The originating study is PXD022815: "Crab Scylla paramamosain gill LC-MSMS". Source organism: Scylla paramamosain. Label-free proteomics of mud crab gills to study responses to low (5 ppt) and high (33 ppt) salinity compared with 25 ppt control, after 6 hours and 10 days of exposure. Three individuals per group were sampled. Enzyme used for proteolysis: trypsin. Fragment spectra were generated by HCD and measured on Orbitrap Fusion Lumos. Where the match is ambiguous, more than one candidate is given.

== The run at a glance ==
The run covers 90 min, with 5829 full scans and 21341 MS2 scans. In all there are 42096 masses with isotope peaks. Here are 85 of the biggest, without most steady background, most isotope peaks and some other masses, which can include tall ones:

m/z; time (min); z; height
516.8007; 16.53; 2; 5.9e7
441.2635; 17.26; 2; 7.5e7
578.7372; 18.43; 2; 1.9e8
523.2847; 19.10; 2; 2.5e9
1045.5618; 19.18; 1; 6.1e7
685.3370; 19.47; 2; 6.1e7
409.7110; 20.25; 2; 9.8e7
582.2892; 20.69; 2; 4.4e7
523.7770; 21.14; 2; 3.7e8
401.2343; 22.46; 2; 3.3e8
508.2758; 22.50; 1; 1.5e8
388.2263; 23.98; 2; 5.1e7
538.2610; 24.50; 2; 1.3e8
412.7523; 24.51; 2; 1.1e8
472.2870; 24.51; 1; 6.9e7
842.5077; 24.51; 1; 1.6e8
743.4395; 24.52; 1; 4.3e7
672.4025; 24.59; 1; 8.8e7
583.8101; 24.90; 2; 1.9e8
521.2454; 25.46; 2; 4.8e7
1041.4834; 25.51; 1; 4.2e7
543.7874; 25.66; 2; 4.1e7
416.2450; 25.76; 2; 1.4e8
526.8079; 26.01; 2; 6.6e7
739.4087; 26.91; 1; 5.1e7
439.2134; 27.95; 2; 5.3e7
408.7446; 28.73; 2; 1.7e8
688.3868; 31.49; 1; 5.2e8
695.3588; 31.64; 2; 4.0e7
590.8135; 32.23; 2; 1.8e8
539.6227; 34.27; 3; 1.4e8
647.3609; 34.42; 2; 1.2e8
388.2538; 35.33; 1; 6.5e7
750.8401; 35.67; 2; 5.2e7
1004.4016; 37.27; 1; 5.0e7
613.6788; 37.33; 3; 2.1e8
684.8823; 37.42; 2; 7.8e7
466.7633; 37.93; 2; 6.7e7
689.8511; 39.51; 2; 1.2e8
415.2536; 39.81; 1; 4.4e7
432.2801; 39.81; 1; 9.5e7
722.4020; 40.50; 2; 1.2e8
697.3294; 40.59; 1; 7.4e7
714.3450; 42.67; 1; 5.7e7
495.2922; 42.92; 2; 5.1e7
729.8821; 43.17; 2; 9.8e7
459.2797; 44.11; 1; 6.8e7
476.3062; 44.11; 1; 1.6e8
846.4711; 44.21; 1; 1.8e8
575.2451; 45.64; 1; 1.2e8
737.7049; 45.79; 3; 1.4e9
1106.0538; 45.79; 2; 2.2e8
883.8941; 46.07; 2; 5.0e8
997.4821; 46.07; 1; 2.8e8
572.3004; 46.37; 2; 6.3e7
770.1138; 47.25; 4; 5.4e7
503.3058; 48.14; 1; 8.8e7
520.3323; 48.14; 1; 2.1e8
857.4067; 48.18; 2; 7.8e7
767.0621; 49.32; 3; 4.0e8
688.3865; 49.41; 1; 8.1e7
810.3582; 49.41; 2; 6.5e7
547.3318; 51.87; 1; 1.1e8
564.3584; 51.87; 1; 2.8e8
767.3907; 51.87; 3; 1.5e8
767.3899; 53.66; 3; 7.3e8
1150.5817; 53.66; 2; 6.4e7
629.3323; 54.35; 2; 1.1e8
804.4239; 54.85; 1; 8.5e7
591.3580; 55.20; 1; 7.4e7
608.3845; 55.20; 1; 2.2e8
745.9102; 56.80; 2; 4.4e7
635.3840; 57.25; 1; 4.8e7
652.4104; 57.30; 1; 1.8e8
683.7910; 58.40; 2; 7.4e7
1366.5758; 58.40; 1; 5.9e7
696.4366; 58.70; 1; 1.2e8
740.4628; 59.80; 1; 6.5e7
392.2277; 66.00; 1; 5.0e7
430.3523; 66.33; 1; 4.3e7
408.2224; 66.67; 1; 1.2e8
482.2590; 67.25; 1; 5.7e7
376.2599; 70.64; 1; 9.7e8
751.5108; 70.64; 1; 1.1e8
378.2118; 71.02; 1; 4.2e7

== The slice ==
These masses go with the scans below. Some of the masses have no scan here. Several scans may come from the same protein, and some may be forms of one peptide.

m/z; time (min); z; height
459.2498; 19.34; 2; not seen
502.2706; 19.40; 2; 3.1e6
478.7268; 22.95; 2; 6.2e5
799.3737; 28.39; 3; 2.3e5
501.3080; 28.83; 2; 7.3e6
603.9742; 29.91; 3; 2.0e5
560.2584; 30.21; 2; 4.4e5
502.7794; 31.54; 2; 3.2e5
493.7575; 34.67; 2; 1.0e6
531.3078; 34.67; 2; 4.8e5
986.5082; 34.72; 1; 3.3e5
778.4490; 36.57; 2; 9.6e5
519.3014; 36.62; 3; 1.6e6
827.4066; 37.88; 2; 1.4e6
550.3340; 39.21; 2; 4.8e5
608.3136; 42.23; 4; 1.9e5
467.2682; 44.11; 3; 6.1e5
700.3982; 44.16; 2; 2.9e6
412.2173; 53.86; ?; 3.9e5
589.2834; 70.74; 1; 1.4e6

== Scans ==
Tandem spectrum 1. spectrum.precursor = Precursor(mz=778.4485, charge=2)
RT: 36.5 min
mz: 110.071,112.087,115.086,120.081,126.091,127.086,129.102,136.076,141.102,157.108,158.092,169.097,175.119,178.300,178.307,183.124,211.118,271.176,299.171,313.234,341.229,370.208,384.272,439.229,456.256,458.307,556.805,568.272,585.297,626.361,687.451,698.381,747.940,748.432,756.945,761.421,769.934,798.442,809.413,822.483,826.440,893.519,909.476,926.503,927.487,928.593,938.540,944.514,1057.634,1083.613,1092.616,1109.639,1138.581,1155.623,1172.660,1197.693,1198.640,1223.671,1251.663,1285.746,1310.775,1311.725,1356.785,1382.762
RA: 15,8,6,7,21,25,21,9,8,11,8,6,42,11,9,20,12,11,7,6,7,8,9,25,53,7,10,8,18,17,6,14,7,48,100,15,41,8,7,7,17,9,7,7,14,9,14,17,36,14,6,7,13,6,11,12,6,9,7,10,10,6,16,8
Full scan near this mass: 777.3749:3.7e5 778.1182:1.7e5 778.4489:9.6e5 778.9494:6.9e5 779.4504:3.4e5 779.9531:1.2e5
Top hit: RALDELQTK(+43.01)GLIR
Match confidence: 90%
From: 40S ribosomal protein S25 (O3P69_004598, A0AAW0UCQ0)
Ions assigned: b4 = 456.256 | y1 = 175.119 | precursor-NH3++ = 769.934 | b4-NH3 = 439.229 | b5 = 585.297 | b7 = 826.440 | y9-NH3 = 1083.613 | b8 = 927.487 | b6 = 698.381 | b10-NH3 = 1138.581 | b2-NH3 = 211.118 | y1-H2O = 157.108 | y2-NH3 = 271.176 | b5-NH3 = 568.272 | immonium R-NH3 = 112.087 | a7 = 798.442 | y12-NH3 = 1382.762 | y1-NH3 = 158.092 | y4 = 458.307 | b8-H2O = 909.476 | b7-NH3 = 809.413 | b11-NH3 = 1251.663 | b3 = 341.229 | y11-NH3 = 1311.725 | y10-NH3 = 1198.640 | a3 = 313.234

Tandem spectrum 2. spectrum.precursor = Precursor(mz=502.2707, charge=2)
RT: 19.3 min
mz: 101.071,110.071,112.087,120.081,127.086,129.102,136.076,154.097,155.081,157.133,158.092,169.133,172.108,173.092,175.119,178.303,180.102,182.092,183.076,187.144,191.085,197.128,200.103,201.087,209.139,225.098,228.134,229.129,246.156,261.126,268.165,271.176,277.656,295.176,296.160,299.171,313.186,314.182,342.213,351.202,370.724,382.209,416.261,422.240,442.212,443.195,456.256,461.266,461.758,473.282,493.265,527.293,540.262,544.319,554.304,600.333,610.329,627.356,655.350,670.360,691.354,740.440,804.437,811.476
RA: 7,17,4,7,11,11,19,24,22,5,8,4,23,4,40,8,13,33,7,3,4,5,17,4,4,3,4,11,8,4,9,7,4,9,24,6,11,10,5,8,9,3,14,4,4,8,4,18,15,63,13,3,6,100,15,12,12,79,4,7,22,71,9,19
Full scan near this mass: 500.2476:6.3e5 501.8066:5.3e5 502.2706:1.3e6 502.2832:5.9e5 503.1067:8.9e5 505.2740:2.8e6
Top hit: QALM(+15.99)AGGLAR
Match confidence: 99%
From: 40S ribosomal protein S12 (O3P69_000424, A0AAW0UU82)
Ions assigned: y6 = 544.319 | y7-CH4SO = 627.356 | y8-CH4SO = 740.440 | y5 = 473.282 | y1 = 175.119 | b2-H2O = 182.092 | b3-NH3 = 296.160 | a2 = 172.108 | y7 = 691.354 | y9-CH4SO = 811.476 | b2 = 200.103 | y4 = 416.261 | precursor-H2O++ = 493.265 | b3 = 313.186 | y2-NH3 = 229.129 | y8 = 804.437 | b3-H2O = 295.176 | y2 = 246.156 | y1-NH3 = 158.092 | b4-NH3 = 443.195 | a1 = 101.071 | b2-NH3 = 183.076 | int(AGGL) = 299.171 | y3-NH3 = 342.213 | y5-NH3 = 456.256 | b4-H2O = 442.212 | immonium R-NH3 = 112.087 | int(LM(+15.99)) = 261.126 | int(GGL) = 228.134 | y6-NH3 = 527.293

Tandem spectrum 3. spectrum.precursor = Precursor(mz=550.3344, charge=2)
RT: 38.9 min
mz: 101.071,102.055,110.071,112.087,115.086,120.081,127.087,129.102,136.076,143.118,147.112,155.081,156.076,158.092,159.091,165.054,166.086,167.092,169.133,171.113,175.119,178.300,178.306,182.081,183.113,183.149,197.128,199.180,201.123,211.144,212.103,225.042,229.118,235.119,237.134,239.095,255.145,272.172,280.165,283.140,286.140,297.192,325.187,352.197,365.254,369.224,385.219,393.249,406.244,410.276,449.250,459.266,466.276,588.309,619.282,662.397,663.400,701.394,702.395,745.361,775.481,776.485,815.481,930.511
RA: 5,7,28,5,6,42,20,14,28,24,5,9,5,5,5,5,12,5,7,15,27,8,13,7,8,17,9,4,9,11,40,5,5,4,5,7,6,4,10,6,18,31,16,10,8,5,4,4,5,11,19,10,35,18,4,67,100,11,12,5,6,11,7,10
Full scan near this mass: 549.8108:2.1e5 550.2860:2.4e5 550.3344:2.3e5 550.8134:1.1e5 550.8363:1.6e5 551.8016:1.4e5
Top hit: GGPLLPVPPPR
Match confidence: 99%
From: Rhodanese domain-containing protein (O3P69_002569, A0AAW0URQ4)
Ions assigned: y6 = 662.397 | b3 = 212.103 | y4 = 466.276 | a4 = 297.192 | y1 = 175.119 | y4-NH3 = 449.250 | b4 = 325.187 | y3-NH3 = 352.197 | y2-NH3 = 255.145 | y7 = 775.481 | y1-NH3 = 158.092 | immonium R-NH3 = 112.087 | y3 = 369.224 | y2 = 272.172

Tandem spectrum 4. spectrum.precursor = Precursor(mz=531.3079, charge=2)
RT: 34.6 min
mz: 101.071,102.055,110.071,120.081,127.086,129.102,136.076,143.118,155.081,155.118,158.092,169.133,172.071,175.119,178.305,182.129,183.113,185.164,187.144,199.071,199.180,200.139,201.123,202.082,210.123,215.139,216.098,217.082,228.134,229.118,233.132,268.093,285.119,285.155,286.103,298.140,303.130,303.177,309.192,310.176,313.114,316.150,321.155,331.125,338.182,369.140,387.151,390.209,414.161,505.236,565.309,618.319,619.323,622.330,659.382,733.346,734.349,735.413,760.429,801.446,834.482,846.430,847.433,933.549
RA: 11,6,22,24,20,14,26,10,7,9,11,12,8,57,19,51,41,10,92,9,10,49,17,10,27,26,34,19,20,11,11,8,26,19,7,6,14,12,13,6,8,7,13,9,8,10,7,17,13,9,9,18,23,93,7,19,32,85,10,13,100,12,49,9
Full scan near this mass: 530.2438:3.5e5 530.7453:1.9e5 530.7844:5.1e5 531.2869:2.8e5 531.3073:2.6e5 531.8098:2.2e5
Top hit: QVVLGNLYR
Match confidence: 99%
From: Complex 1 LYR protein domain-containing protein (O3P69_006601, A0AAW0U570)
Ions assigned: y7 = 834.482 | y5 = 622.330 | y6 = 735.413 | y1 = 175.119 | a2 = 200.139 | b2-H2O = 210.123 | immonium Y = 136.076 | b2 = 228.134 | int(LGN) = 285.155 | b3-H2O = 309.192 | y2-NH3 = 321.155 | a1 = 101.071 | y1-NH3 = 158.092 | y8 = 933.549 | y4 = 565.309 | y2 = 338.182 | b3-NH3 = 310.176

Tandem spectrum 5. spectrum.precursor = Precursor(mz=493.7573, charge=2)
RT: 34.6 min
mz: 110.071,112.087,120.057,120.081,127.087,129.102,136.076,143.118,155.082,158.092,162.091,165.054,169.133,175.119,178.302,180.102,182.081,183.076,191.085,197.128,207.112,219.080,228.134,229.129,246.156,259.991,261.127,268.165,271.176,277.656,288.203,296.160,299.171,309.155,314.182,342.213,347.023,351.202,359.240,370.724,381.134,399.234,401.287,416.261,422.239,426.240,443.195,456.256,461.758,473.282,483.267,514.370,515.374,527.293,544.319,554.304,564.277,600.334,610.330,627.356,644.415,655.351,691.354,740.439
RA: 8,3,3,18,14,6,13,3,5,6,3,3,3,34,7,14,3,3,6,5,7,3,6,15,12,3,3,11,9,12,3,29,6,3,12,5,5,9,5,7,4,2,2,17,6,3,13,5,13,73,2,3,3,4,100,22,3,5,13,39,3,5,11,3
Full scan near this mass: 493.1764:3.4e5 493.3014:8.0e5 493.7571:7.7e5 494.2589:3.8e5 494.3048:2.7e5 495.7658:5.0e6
Compared with scan 2, this peptide measures about 17.03 Da lighter. The peaks in common include that scan's y1, y2, y4, y5, y6 and y7. Shifted by that mass: that scan's b2 to 183.076, b3 to 296.160.
Top hit: (-17.03)-QALM(+15.99)AGGLAR
Match confidence: 99%
From: 40S ribosomal protein S12 (O3P69_000424, A0AAW0UU82)
Ions assigned: y6 = 544.319 | y5 = 473.282 | y7-CH4SO = 627.356 | y1 = 175.119 | b3 = 296.160 | y4 = 416.261 | y2-NH3 = 229.129 | b4 = 443.195 | precursor-CH4SO++ = 461.758 | y2 = 246.156 | y7 = 691.354 | a3 = 268.165 | y1-NH3 = 158.092 | int(AGGL) = 299.171 | int(M(+15.99)A-CO) = 191.085 | int(GGL) = 228.134 | a2 = 155.082 | y5-NH3 = 456.256 | y3-NH3 = 342.213 | y3 = 359.240 | y6-NH3 = 527.293 | b2 = 183.076 | int(LM(+15.99)) = 261.127 | y8-CH4SO = 740.439 | immonium R-NH3 = 112.087 | int(M(+15.99)A) = 219.080 | b7-CH4SO = 564.277 | y4-NH3 = 399.234

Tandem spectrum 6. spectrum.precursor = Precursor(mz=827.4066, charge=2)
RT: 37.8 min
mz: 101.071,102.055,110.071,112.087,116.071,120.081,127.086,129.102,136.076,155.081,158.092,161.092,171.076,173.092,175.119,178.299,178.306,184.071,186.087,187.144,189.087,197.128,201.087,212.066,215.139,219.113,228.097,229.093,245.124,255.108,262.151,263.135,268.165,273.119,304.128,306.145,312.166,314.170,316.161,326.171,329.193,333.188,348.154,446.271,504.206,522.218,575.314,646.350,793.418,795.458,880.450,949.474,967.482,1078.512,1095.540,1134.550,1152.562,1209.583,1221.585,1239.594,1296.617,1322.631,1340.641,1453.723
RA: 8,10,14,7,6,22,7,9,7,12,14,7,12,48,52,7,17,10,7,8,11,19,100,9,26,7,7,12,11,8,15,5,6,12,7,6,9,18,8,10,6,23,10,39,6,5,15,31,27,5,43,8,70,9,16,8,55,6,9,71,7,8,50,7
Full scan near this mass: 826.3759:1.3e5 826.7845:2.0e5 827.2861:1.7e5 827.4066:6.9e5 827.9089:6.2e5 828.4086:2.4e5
Top hit: AEITSGQSSFAELASR
Match confidence: 99%
From: Peptidyl-prolyl cis-trans isomerase (O3P69_007969, A0AAW0T0I4)
Ions assigned: b2 = 201.087 | y12 = 1239.594 | y9 = 967.482 | y11 = 1152.562 | y1 = 175.119 | y13 = 1340.641 | a2 = 173.092 | y8 = 880.450 | y4 = 446.271 | y6 = 646.350 | y7 = 793.418 | int(IT) = 215.139 | y3 = 333.188 | immonium F = 120.081 | int(IT-H2O) = 197.128 | b3 = 314.170 | y10 = 1095.540 | y5 = 575.314 | y2 = 262.151 | y1-NH3 = 158.092 | int(TS-H2O) = 171.076 | int(SGQ) = 273.119 | y2-NH3 = 245.124 | int(TS) = 189.087 | immonium E = 102.055 | int(FAE) = 348.154 | y12-H2O = 1221.585 | y10-NH3 = 1078.512 | immonium Q = 101.071 | y3-NH3 = 316.161 | y13-H2O = 1322.631 | y9-H2O = 949.474 | int(SGQ-H2O) = 255.108 | y11-H2O = 1134.550 | int(IT-CO) = 187.144 | y14 = 1453.723 | int(TS-CO) = 161.092 | int(GQ) = 186.087 | int(FA) = 219.113 | immonium R-NH3 = 112.087 | int(SFA) = 306.145

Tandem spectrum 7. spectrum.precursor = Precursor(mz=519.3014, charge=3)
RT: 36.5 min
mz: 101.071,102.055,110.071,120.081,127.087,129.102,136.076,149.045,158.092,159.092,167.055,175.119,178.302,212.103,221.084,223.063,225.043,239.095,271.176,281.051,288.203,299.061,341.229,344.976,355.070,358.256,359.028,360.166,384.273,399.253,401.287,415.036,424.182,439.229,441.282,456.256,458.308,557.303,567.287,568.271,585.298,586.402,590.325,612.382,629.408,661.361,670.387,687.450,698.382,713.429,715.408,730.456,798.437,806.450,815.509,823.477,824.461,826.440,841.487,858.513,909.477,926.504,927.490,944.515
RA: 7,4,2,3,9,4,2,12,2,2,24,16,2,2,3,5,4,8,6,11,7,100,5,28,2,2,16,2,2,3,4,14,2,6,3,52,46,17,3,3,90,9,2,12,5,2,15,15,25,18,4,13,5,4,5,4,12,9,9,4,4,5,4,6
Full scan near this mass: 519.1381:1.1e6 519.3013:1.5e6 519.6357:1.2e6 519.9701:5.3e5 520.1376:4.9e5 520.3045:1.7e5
The same neutral mass as scan 1, in a different charge state and at about the same time. Shared peaks include that scan's b3, b4, b5, b6, b7, b8, y1 and y4.
Top hit: RALDELQTK(+43.01)GLIR
Match confidence: 90%
From: 40S ribosomal protein S25 (O3P69_004598, A0AAW0UCQ0)
Ions assigned: b5 = 585.298 | b4 = 456.256 | y4 = 458.308 | b6 = 698.382 | y6-NH3 = 713.429 | a5 = 557.303 | y1 = 175.119 | a6 = 670.387 | y6 = 730.456 | y5-NH3 = 612.382 | y7-NH3 = 841.487 | b7 = 826.440 | immonium Q = 101.071 | y2 = 288.203 | b4-NH3 = 439.229 | y2-NH3 = 271.176 | y5 = 629.408 | b3 = 341.229 | y7 = 858.513 | b8-H2O = 909.477 | y3 = 401.287 | immonium E = 102.055 | b8 = 927.490 | b5-NH3 = 568.271 | b5-H2O = 567.287 | y4-NH3 = 441.282 | y1-NH3 = 158.092

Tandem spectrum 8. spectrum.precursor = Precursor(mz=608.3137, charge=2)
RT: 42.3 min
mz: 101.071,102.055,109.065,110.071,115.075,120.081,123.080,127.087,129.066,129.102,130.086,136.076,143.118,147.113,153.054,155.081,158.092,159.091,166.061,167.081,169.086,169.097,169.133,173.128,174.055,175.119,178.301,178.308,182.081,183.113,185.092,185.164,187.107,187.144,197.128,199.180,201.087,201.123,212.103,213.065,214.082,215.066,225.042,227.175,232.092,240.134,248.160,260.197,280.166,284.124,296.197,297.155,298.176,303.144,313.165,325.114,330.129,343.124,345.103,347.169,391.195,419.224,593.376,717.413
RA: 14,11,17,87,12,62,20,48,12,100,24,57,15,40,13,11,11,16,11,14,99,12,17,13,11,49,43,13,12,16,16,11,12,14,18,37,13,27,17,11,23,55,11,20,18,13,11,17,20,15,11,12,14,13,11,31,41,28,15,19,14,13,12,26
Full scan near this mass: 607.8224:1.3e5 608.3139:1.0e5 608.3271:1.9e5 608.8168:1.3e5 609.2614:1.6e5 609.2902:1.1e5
Top hit: no reliable match

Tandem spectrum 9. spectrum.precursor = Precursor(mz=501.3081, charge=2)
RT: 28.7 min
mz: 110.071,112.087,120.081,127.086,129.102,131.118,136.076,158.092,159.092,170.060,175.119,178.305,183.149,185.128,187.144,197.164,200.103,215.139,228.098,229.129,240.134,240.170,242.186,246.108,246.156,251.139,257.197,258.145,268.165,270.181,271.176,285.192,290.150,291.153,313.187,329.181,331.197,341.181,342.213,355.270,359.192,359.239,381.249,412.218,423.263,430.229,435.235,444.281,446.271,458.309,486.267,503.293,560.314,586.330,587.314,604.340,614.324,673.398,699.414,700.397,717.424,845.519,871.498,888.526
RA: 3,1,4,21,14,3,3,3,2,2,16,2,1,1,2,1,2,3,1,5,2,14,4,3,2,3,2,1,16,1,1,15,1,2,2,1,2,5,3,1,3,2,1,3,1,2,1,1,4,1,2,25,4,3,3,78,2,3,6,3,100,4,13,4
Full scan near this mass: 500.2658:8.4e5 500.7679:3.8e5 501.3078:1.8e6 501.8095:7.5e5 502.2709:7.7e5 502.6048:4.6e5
Top hit: LK(+43.01)ITGSLAR
Match confidence: 55%
Next best: (+43.01)-LKITGSLAR (prob. 30%)
Positional isomers that this scan does not fully resolve.
From: 40S ribosomal protein S25 (O3P69_004598, A0AAW0UCQ0)
Ions assigned for the first candidate: y7 = 717.424 | y6 = 604.340 | y5 = 503.293 | y1 = 175.119 | b2-NH3 = 268.165 | b2 = 285.192 | y8-NH3 = 871.498 | y7-H2O = 699.414 | y2-NH3 = 229.129 | y4 = 446.271 | y8 = 888.526 | y6-H2O = 586.330 | int(ITGS) = 359.192 | int(IT) = 215.139 | y6-NH3 = 587.314 | y1-NH3 = 158.092 | int(TGS) = 246.108 | y7-NH3 = 700.397 | y3-NH3 = 342.213 | int(IT-CO) = 187.144 | y2 = 246.156 | y3 = 359.239 | y5-NH3 = 486.267 | int(GSL-H2O) = 240.134 | a2 = 257.197 | b6-H2O++ = 313.187 | int(GSL) = 258.145 | int(TGS-H2O) = 228.098 | b3-NH3 = 381.249 | int(GSLA) = 329.181 | immonium R-NH3 = 112.087 | int(LA) = 185.128

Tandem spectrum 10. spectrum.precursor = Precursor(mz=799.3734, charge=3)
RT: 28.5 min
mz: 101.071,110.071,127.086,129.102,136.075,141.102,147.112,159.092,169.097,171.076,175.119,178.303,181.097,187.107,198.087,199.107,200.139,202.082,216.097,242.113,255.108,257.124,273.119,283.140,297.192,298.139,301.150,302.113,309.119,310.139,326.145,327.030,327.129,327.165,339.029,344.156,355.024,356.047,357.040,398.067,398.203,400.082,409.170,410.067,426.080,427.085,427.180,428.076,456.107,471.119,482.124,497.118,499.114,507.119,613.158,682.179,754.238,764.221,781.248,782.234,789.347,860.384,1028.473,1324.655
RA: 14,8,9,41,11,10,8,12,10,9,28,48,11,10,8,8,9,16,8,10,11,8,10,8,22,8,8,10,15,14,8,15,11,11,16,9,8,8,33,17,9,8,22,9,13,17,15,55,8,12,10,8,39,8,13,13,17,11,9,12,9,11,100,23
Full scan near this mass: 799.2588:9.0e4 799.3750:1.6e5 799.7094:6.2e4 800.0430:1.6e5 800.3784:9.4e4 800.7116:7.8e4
Top hit: ESQWDVPTEPAKPAAGSGSGGPDR
Match confidence: 60%
Next best: another sequence or form (prob. 40%)
From: Peptidyl-prolyl cis-trans isomerase (O3P69_007969, A0AAW0T0I4), if the peptide is right
Ions assigned: y12 = 1028.473 | y1 = 175.119 | y15 = 1324.655 | int(PAK) = 297.192 | int(GSG) = 202.082 | immonium Q = 101.071 | immonium W = 159.092 | y10 = 860.384 | b3-H2O = 327.129 | y2-NH3 = 273.119 | y9 = 789.347 | int(AGS-H2O) = 198.087 | int(EPA) = 298.139 | int(AGS) = 216.097

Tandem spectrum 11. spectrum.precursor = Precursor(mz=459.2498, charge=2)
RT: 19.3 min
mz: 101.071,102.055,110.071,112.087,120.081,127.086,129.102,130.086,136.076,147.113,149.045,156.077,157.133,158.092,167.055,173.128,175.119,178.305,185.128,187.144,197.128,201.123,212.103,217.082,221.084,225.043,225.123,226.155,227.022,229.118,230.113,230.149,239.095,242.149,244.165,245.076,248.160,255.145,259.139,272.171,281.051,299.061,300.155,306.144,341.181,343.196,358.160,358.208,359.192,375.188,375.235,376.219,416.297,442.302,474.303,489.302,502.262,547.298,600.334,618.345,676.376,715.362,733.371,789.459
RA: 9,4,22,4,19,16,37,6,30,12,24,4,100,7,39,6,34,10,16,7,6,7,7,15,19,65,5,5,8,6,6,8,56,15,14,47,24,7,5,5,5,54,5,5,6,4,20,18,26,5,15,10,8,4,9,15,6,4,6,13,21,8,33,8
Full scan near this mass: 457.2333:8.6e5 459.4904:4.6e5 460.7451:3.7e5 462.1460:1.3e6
Top hit: ALDELQTK
Match confidence: 99%
From: 40S ribosomal protein S25 (O3P69_004598, A0AAW0UCQ0)
Ions assigned: a2 = 157.133 | y1-H2O = 129.102 | y6 = 733.371 | y3-NH3 = 359.192 | y2 = 248.160 | int(LDE) = 358.160 | y3-H2O = 358.208 | b2 = 185.128 | y4 = 489.302 | y5 = 618.345 | y1 = 147.113 | y3 = 376.219 | immonium Q = 101.071 | y2-H2O = 230.149 | y6-H2O = 715.362 | y1-NH3 = 130.086 | y5-H2O = 600.334 | b3 = 300.155 | immonium E = 102.055 | int(LQT) = 343.196

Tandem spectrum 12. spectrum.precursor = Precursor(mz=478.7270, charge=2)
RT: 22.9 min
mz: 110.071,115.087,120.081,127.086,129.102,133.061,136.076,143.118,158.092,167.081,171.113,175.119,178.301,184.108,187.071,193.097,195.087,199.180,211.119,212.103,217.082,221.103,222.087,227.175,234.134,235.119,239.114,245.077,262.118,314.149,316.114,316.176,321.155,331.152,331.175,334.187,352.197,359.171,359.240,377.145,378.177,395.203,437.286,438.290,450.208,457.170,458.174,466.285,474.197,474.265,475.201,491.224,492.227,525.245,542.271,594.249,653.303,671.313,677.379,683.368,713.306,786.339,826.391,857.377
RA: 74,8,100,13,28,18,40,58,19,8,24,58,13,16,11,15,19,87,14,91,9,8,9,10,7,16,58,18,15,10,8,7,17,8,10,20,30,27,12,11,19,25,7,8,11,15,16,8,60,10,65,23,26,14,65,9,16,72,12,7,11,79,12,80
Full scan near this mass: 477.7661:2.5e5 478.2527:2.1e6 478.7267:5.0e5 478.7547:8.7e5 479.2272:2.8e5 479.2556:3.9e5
Top hit: VADEFGYR
Match confidence: 99%
From: Uncharacterized protein (O3P69_011493, A0AAW0T5Q8)
Ions assigned: immonium F = 120.081 | y7 = 857.377 | y6 = 786.339 | y5 = 671.313 | y4 = 542.271 | y1 = 175.119 | a2 = 143.118 | immonium Y = 136.076 | y3 = 395.203 | b2 = 171.113 | y1-NH3 = 158.092 | y3-NH3 = 378.177 | int(DE) = 245.077 | y2-NH3 = 321.155 | y5-H2O = 653.303 | y4-NH3 = 525.245 | int(AD) = 187.071 | int(DE-CO) = 217.082 | int(ADE) = 316.114

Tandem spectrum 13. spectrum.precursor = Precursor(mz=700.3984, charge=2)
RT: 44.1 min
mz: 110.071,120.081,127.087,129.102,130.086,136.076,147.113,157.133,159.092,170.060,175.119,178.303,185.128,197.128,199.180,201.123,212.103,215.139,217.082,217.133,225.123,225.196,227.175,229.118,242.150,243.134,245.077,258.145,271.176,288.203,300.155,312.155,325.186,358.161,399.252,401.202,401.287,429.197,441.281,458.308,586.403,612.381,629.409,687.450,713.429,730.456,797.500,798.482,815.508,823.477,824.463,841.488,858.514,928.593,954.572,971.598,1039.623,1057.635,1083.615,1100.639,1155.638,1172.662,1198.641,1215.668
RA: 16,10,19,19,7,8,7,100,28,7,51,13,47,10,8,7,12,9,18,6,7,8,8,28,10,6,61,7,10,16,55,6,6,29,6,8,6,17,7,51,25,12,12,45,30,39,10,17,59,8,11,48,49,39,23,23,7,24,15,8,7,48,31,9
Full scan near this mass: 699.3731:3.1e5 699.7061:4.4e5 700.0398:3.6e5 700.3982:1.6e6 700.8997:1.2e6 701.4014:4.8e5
Against scan 7, the neutral mass is about 156.10 Da lighter. Recurring here: scan 7's y1, y2, y3, y4, y5, y6 and y7. Moved by the same mass: scan 7's b3 to 185.128 (b2 here), b4 to 300.155 (b3 here), b5 to 429.197 (b4 here).
Top hit: ALDELQTK(+43.01)GLIR
Match confidence: 90%
From: 40S ribosomal protein S25 (O3P69_004598, A0AAW0UCQ0)
Ions assigned: a2 = 157.133 | int(DE) = 245.077 | b3 = 300.155 | y1 = 175.119 | y4 = 458.308 | y7 = 858.514 | y7-NH3 = 841.488 | b2 = 185.128 | y6 = 730.456 | y10-NH3 = 1198.641 | y6-NH3 = 713.429 | int(LDE) = 358.161 | int(LD) = 229.118 | y8 = 971.598 | y8-NH3 = 954.572 | int(DE-CO) = 217.082 | b4 = 429.197 | y2 = 288.203 | y9-NH3 = 1083.615 | y5-NH3 = 612.381 | y5 = 629.409 | int(LQ) = 242.150 | y2-NH3 = 271.176 | y10 = 1215.668 | int(EL-CO) = 215.139 | int(LI) = 227.175 | y9 = 1100.639 | a4 = 401.202 | int(LI-CO) = 199.180 | int(LD-CO) = 201.123 | y4-NH3 = 441.281 | int(EL-H2O) = 225.123 | int(EL) = 243.134 | y3 = 401.287

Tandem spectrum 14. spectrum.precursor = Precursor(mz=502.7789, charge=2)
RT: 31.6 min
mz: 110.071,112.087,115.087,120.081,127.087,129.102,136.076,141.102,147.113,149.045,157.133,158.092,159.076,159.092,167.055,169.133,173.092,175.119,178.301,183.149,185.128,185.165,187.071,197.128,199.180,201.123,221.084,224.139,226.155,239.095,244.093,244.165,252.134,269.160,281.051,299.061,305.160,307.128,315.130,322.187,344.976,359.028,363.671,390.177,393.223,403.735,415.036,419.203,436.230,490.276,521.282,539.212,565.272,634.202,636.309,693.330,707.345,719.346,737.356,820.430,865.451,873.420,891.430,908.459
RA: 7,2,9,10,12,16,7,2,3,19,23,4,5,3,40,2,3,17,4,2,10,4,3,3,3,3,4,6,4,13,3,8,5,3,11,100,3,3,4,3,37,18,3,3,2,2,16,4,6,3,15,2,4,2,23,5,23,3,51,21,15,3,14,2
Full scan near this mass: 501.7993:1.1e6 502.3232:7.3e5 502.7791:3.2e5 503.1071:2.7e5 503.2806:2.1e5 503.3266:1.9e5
Top hit: AIIADQFAR
Match confidence: 95%
From: Peroxinectin (O3P69_020046, A0AAW0TJH4)
Ions assigned: y5 = 636.309 | y6 = 707.345 | a2 = 157.133 | y7 = 820.430 | y1 = 175.119 | y4 = 521.282 | b2 = 185.128 | immonium F = 120.081 | int(ADQ) = 315.130 | y1-NH3 = 158.092 | y3 = 393.223 | immonium R-NH3 = 112.087

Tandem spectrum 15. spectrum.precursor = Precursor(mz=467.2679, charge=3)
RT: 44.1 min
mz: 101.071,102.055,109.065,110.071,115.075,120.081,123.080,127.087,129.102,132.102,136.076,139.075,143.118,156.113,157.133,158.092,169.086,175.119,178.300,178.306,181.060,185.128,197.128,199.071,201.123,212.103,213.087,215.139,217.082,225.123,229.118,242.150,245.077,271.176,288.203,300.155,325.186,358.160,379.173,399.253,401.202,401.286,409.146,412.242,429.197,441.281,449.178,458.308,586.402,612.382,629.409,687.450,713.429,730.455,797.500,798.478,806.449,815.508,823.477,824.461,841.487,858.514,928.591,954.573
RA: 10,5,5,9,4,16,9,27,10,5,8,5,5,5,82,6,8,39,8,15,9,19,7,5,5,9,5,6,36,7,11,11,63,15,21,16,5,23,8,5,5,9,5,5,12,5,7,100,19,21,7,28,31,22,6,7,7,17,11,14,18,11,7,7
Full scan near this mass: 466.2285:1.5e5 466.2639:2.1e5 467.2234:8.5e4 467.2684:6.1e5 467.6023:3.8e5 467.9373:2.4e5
The same neutral mass as scan 13, in a different charge state and at about the same time. The peaks in common include that scan's b4, y1, y2, y3, y4, y5, y6 and y7.
Top hit: ALDELQTK(+43.01)GLIR
Match confidence: 90%
From: 40S ribosomal protein S25 (O3P69_004598, A0AAW0UCQ0)
Ions assigned: y4 = 458.308 | a2 = 157.133 | int(DE) = 245.077 | y1 = 175.119 | int(DE-CO) = 217.082 | y6-NH3 = 713.429 | int(LDE) = 358.160 | y6 = 730.455 | y5-NH3 = 612.382 | y2 = 288.203 | b2 = 185.128 | y7-NH3 = 841.487 | b3 = 300.155 | y2-NH3 = 271.176 | b4 = 429.197 | int(LQ) = 242.150 | y7 = 858.514 | int(LD) = 229.118 | immonium Q = 101.071 | y3 = 401.286 | y5 = 629.409 | y8-NH3 = 954.573 | y1-NH3 = 158.092 | immonium E = 102.055 | y4-NH3 = 441.281 | int(LD-CO) = 201.123 | a4 = 401.202

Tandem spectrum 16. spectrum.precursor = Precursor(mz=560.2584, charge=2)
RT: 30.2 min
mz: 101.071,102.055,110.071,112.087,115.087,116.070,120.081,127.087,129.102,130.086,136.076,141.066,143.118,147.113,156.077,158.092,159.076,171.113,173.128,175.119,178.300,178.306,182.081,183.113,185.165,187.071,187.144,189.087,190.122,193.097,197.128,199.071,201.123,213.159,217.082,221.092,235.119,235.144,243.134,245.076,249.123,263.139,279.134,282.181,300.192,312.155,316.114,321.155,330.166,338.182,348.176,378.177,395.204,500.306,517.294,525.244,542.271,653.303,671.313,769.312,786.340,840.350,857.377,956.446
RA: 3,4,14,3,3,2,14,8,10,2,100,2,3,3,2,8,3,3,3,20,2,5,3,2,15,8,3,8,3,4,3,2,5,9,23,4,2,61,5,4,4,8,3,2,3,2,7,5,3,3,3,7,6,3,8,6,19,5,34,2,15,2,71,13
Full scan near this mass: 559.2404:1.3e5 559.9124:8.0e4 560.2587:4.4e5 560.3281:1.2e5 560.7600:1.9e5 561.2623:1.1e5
Relative to scan 12, the neutral mass is about 163.06 Da heavier. Recurring here: that scan's y1, y3, y4, y5, y6 and y7.
Top hit: YVADEFGYR
Match confidence: 99%
From: Uncharacterized protein (O3P69_011493, A0AAW0T5Q8)
Ions assigned: immonium Y = 136.076 | y7 = 857.377 | a2 = 235.144 | y5 = 671.313 | int(DE-CO) = 217.082 | y1 = 175.119 | y4 = 542.271 | y6 = 786.340 | immonium F = 120.081 | y8 = 956.446 | b2 = 263.139 | int(AD) = 187.071 | y1-NH3 = 158.092 | int(ADE) = 316.114 | y3-NH3 = 378.177 | y3 = 395.204 | y4-NH3 = 525.244 | y5-H2O = 653.303 | y2-NH3 = 321.155 | int(DE) = 245.076 | int(GY-CO) = 193.097 | int(GY) = 221.092 | immonium E = 102.055 | int(AD-CO) = 159.076 | int(VA-CO) = 143.118 | int(VA) = 171.113 | immonium R-NH3 = 112.087 | y2 = 338.182 | y7-NH3 = 840.350 | y6-NH3 = 769.312

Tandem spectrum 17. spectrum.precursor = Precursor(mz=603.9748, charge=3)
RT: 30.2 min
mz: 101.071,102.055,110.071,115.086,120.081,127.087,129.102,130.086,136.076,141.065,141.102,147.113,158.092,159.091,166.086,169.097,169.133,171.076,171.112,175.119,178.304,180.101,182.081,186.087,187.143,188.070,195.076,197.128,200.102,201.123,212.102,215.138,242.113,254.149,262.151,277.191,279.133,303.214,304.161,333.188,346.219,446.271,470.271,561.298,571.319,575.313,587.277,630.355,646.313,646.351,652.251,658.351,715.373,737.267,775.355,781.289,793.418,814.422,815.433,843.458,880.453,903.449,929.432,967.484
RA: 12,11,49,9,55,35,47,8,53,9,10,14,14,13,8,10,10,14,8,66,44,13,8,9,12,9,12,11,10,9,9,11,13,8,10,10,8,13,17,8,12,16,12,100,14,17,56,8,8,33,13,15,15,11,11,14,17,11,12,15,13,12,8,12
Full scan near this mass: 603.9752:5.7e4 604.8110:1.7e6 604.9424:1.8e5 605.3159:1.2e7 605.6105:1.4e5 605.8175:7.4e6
Relative to scan 6, this peptide measures about 156.10 Da heavier. Recurring here: that scan's y2, y3, y4, y5, y6, y7, y8 and y9. Shifted by that mass: scan 6's b3 to 470.271 (b4 here).
Top hit: RAEITSGQSSFAELASR
Match confidence: 99%
From: Peptidyl-prolyl cis-trans isomerase (O3P69_007969, A0AAW0T0I4)
Ions assigned: y1 = 175.119 | immonium F = 120.081 | y6 = 646.351 | y7 = 793.418 | y5 = 575.313 | y4 = 446.271 | b7 = 715.373 | b6 = 658.351 | y1-NH3 = 158.092 | b5 = 571.319 | y8 = 880.453 | immonium Q = 101.071 | b4 = 470.271 | y9 = 967.484 | immonium E = 102.055 | y2 = 262.151 | y3 = 333.188 | a6 = 630.355

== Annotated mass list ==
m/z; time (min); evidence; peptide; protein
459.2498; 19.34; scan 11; ALDELQTK; 40S ribosomal protein S25 (A0AAW0UCQ0)
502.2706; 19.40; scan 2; QALM(+15.99)AGGLAR; 40S ribosomal protein S12 (A0AAW0UU82)
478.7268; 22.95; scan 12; VADEFGYR; Uncharacterized protein (A0AAW0T5Q8)
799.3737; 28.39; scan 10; ESQWDVPTEPAKPAAGSGSGGPDR (uncertain); Peptidyl-prolyl cis-trans isomerase (A0AAW0T0I4), if the peptide is right
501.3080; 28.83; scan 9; LK(+43.01)ITGSLAR (site uncertain); 40S ribosomal protein S25 (A0AAW0UCQ0)
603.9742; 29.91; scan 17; RAEITSGQSSFAELASR; Peptidyl-prolyl cis-trans isomerase (A0AAW0T0I4)
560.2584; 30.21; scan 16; YVADEFGYR; Uncharacterized protein (A0AAW0T5Q8)
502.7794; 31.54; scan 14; AIIADQFAR; Peroxinectin (A0AAW0TJH4)
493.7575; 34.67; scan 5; (-17.03)-QALM(+15.99)AGGLAR; 40S ribosomal protein S12 (A0AAW0UU82)
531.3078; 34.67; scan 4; QVVLGNLYR; Complex 1 LYR protein domain-containing protein (A0AAW0U570)
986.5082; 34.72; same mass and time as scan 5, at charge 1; (-17.03)-QALM(+15.99)AGGLAR; 40S ribosomal protein S12 (A0AAW0UU82)
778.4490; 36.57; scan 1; RALDELQTK(+43.01)GLIR; 40S ribosomal protein S25 (A0AAW0UCQ0)
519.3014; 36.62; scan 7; RALDELQTK(+43.01)GLIR; 40S ribosomal protein S25 (A0AAW0UCQ0)
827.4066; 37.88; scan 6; AEITSGQSSFAELASR; Peptidyl-prolyl cis-trans isomerase (A0AAW0T0I4)
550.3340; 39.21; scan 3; GGPLLPVPPPR; Rhodanese domain-containing protein (A0AAW0URQ4)
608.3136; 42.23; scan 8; unassigned; -
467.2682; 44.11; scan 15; ALDELQTK(+43.01)GLIR; 40S ribosomal protein S25 (A0AAW0UCQ0)
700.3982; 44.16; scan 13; ALDELQTK(+43.01)GLIR; 40S ribosomal protein S25 (A0AAW0UCQ0)
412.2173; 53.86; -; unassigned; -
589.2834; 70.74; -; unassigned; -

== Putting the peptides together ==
- Scans 1, 7, 9, 11, 13 and 15: 4 peptides of 40S ribosomal protein S25 (O3P69_004598, A0AAW0UCQ0). These scans cover residues 75-96 of its 115 residues.
- Scans 6 and 17: 2 peptides of Peptidyl-prolyl cis-trans isomerase (O3P69_007969, A0AAW0T0I4). These scans cover residues 71-87 of its 141 residues. Scan 10 may belong here too.
- Scans 12 and 16: 2 peptides of Uncharacterized protein (O3P69_011493, A0AAW0T5Q8). These scans cover residues 63-71 of its 73 residues.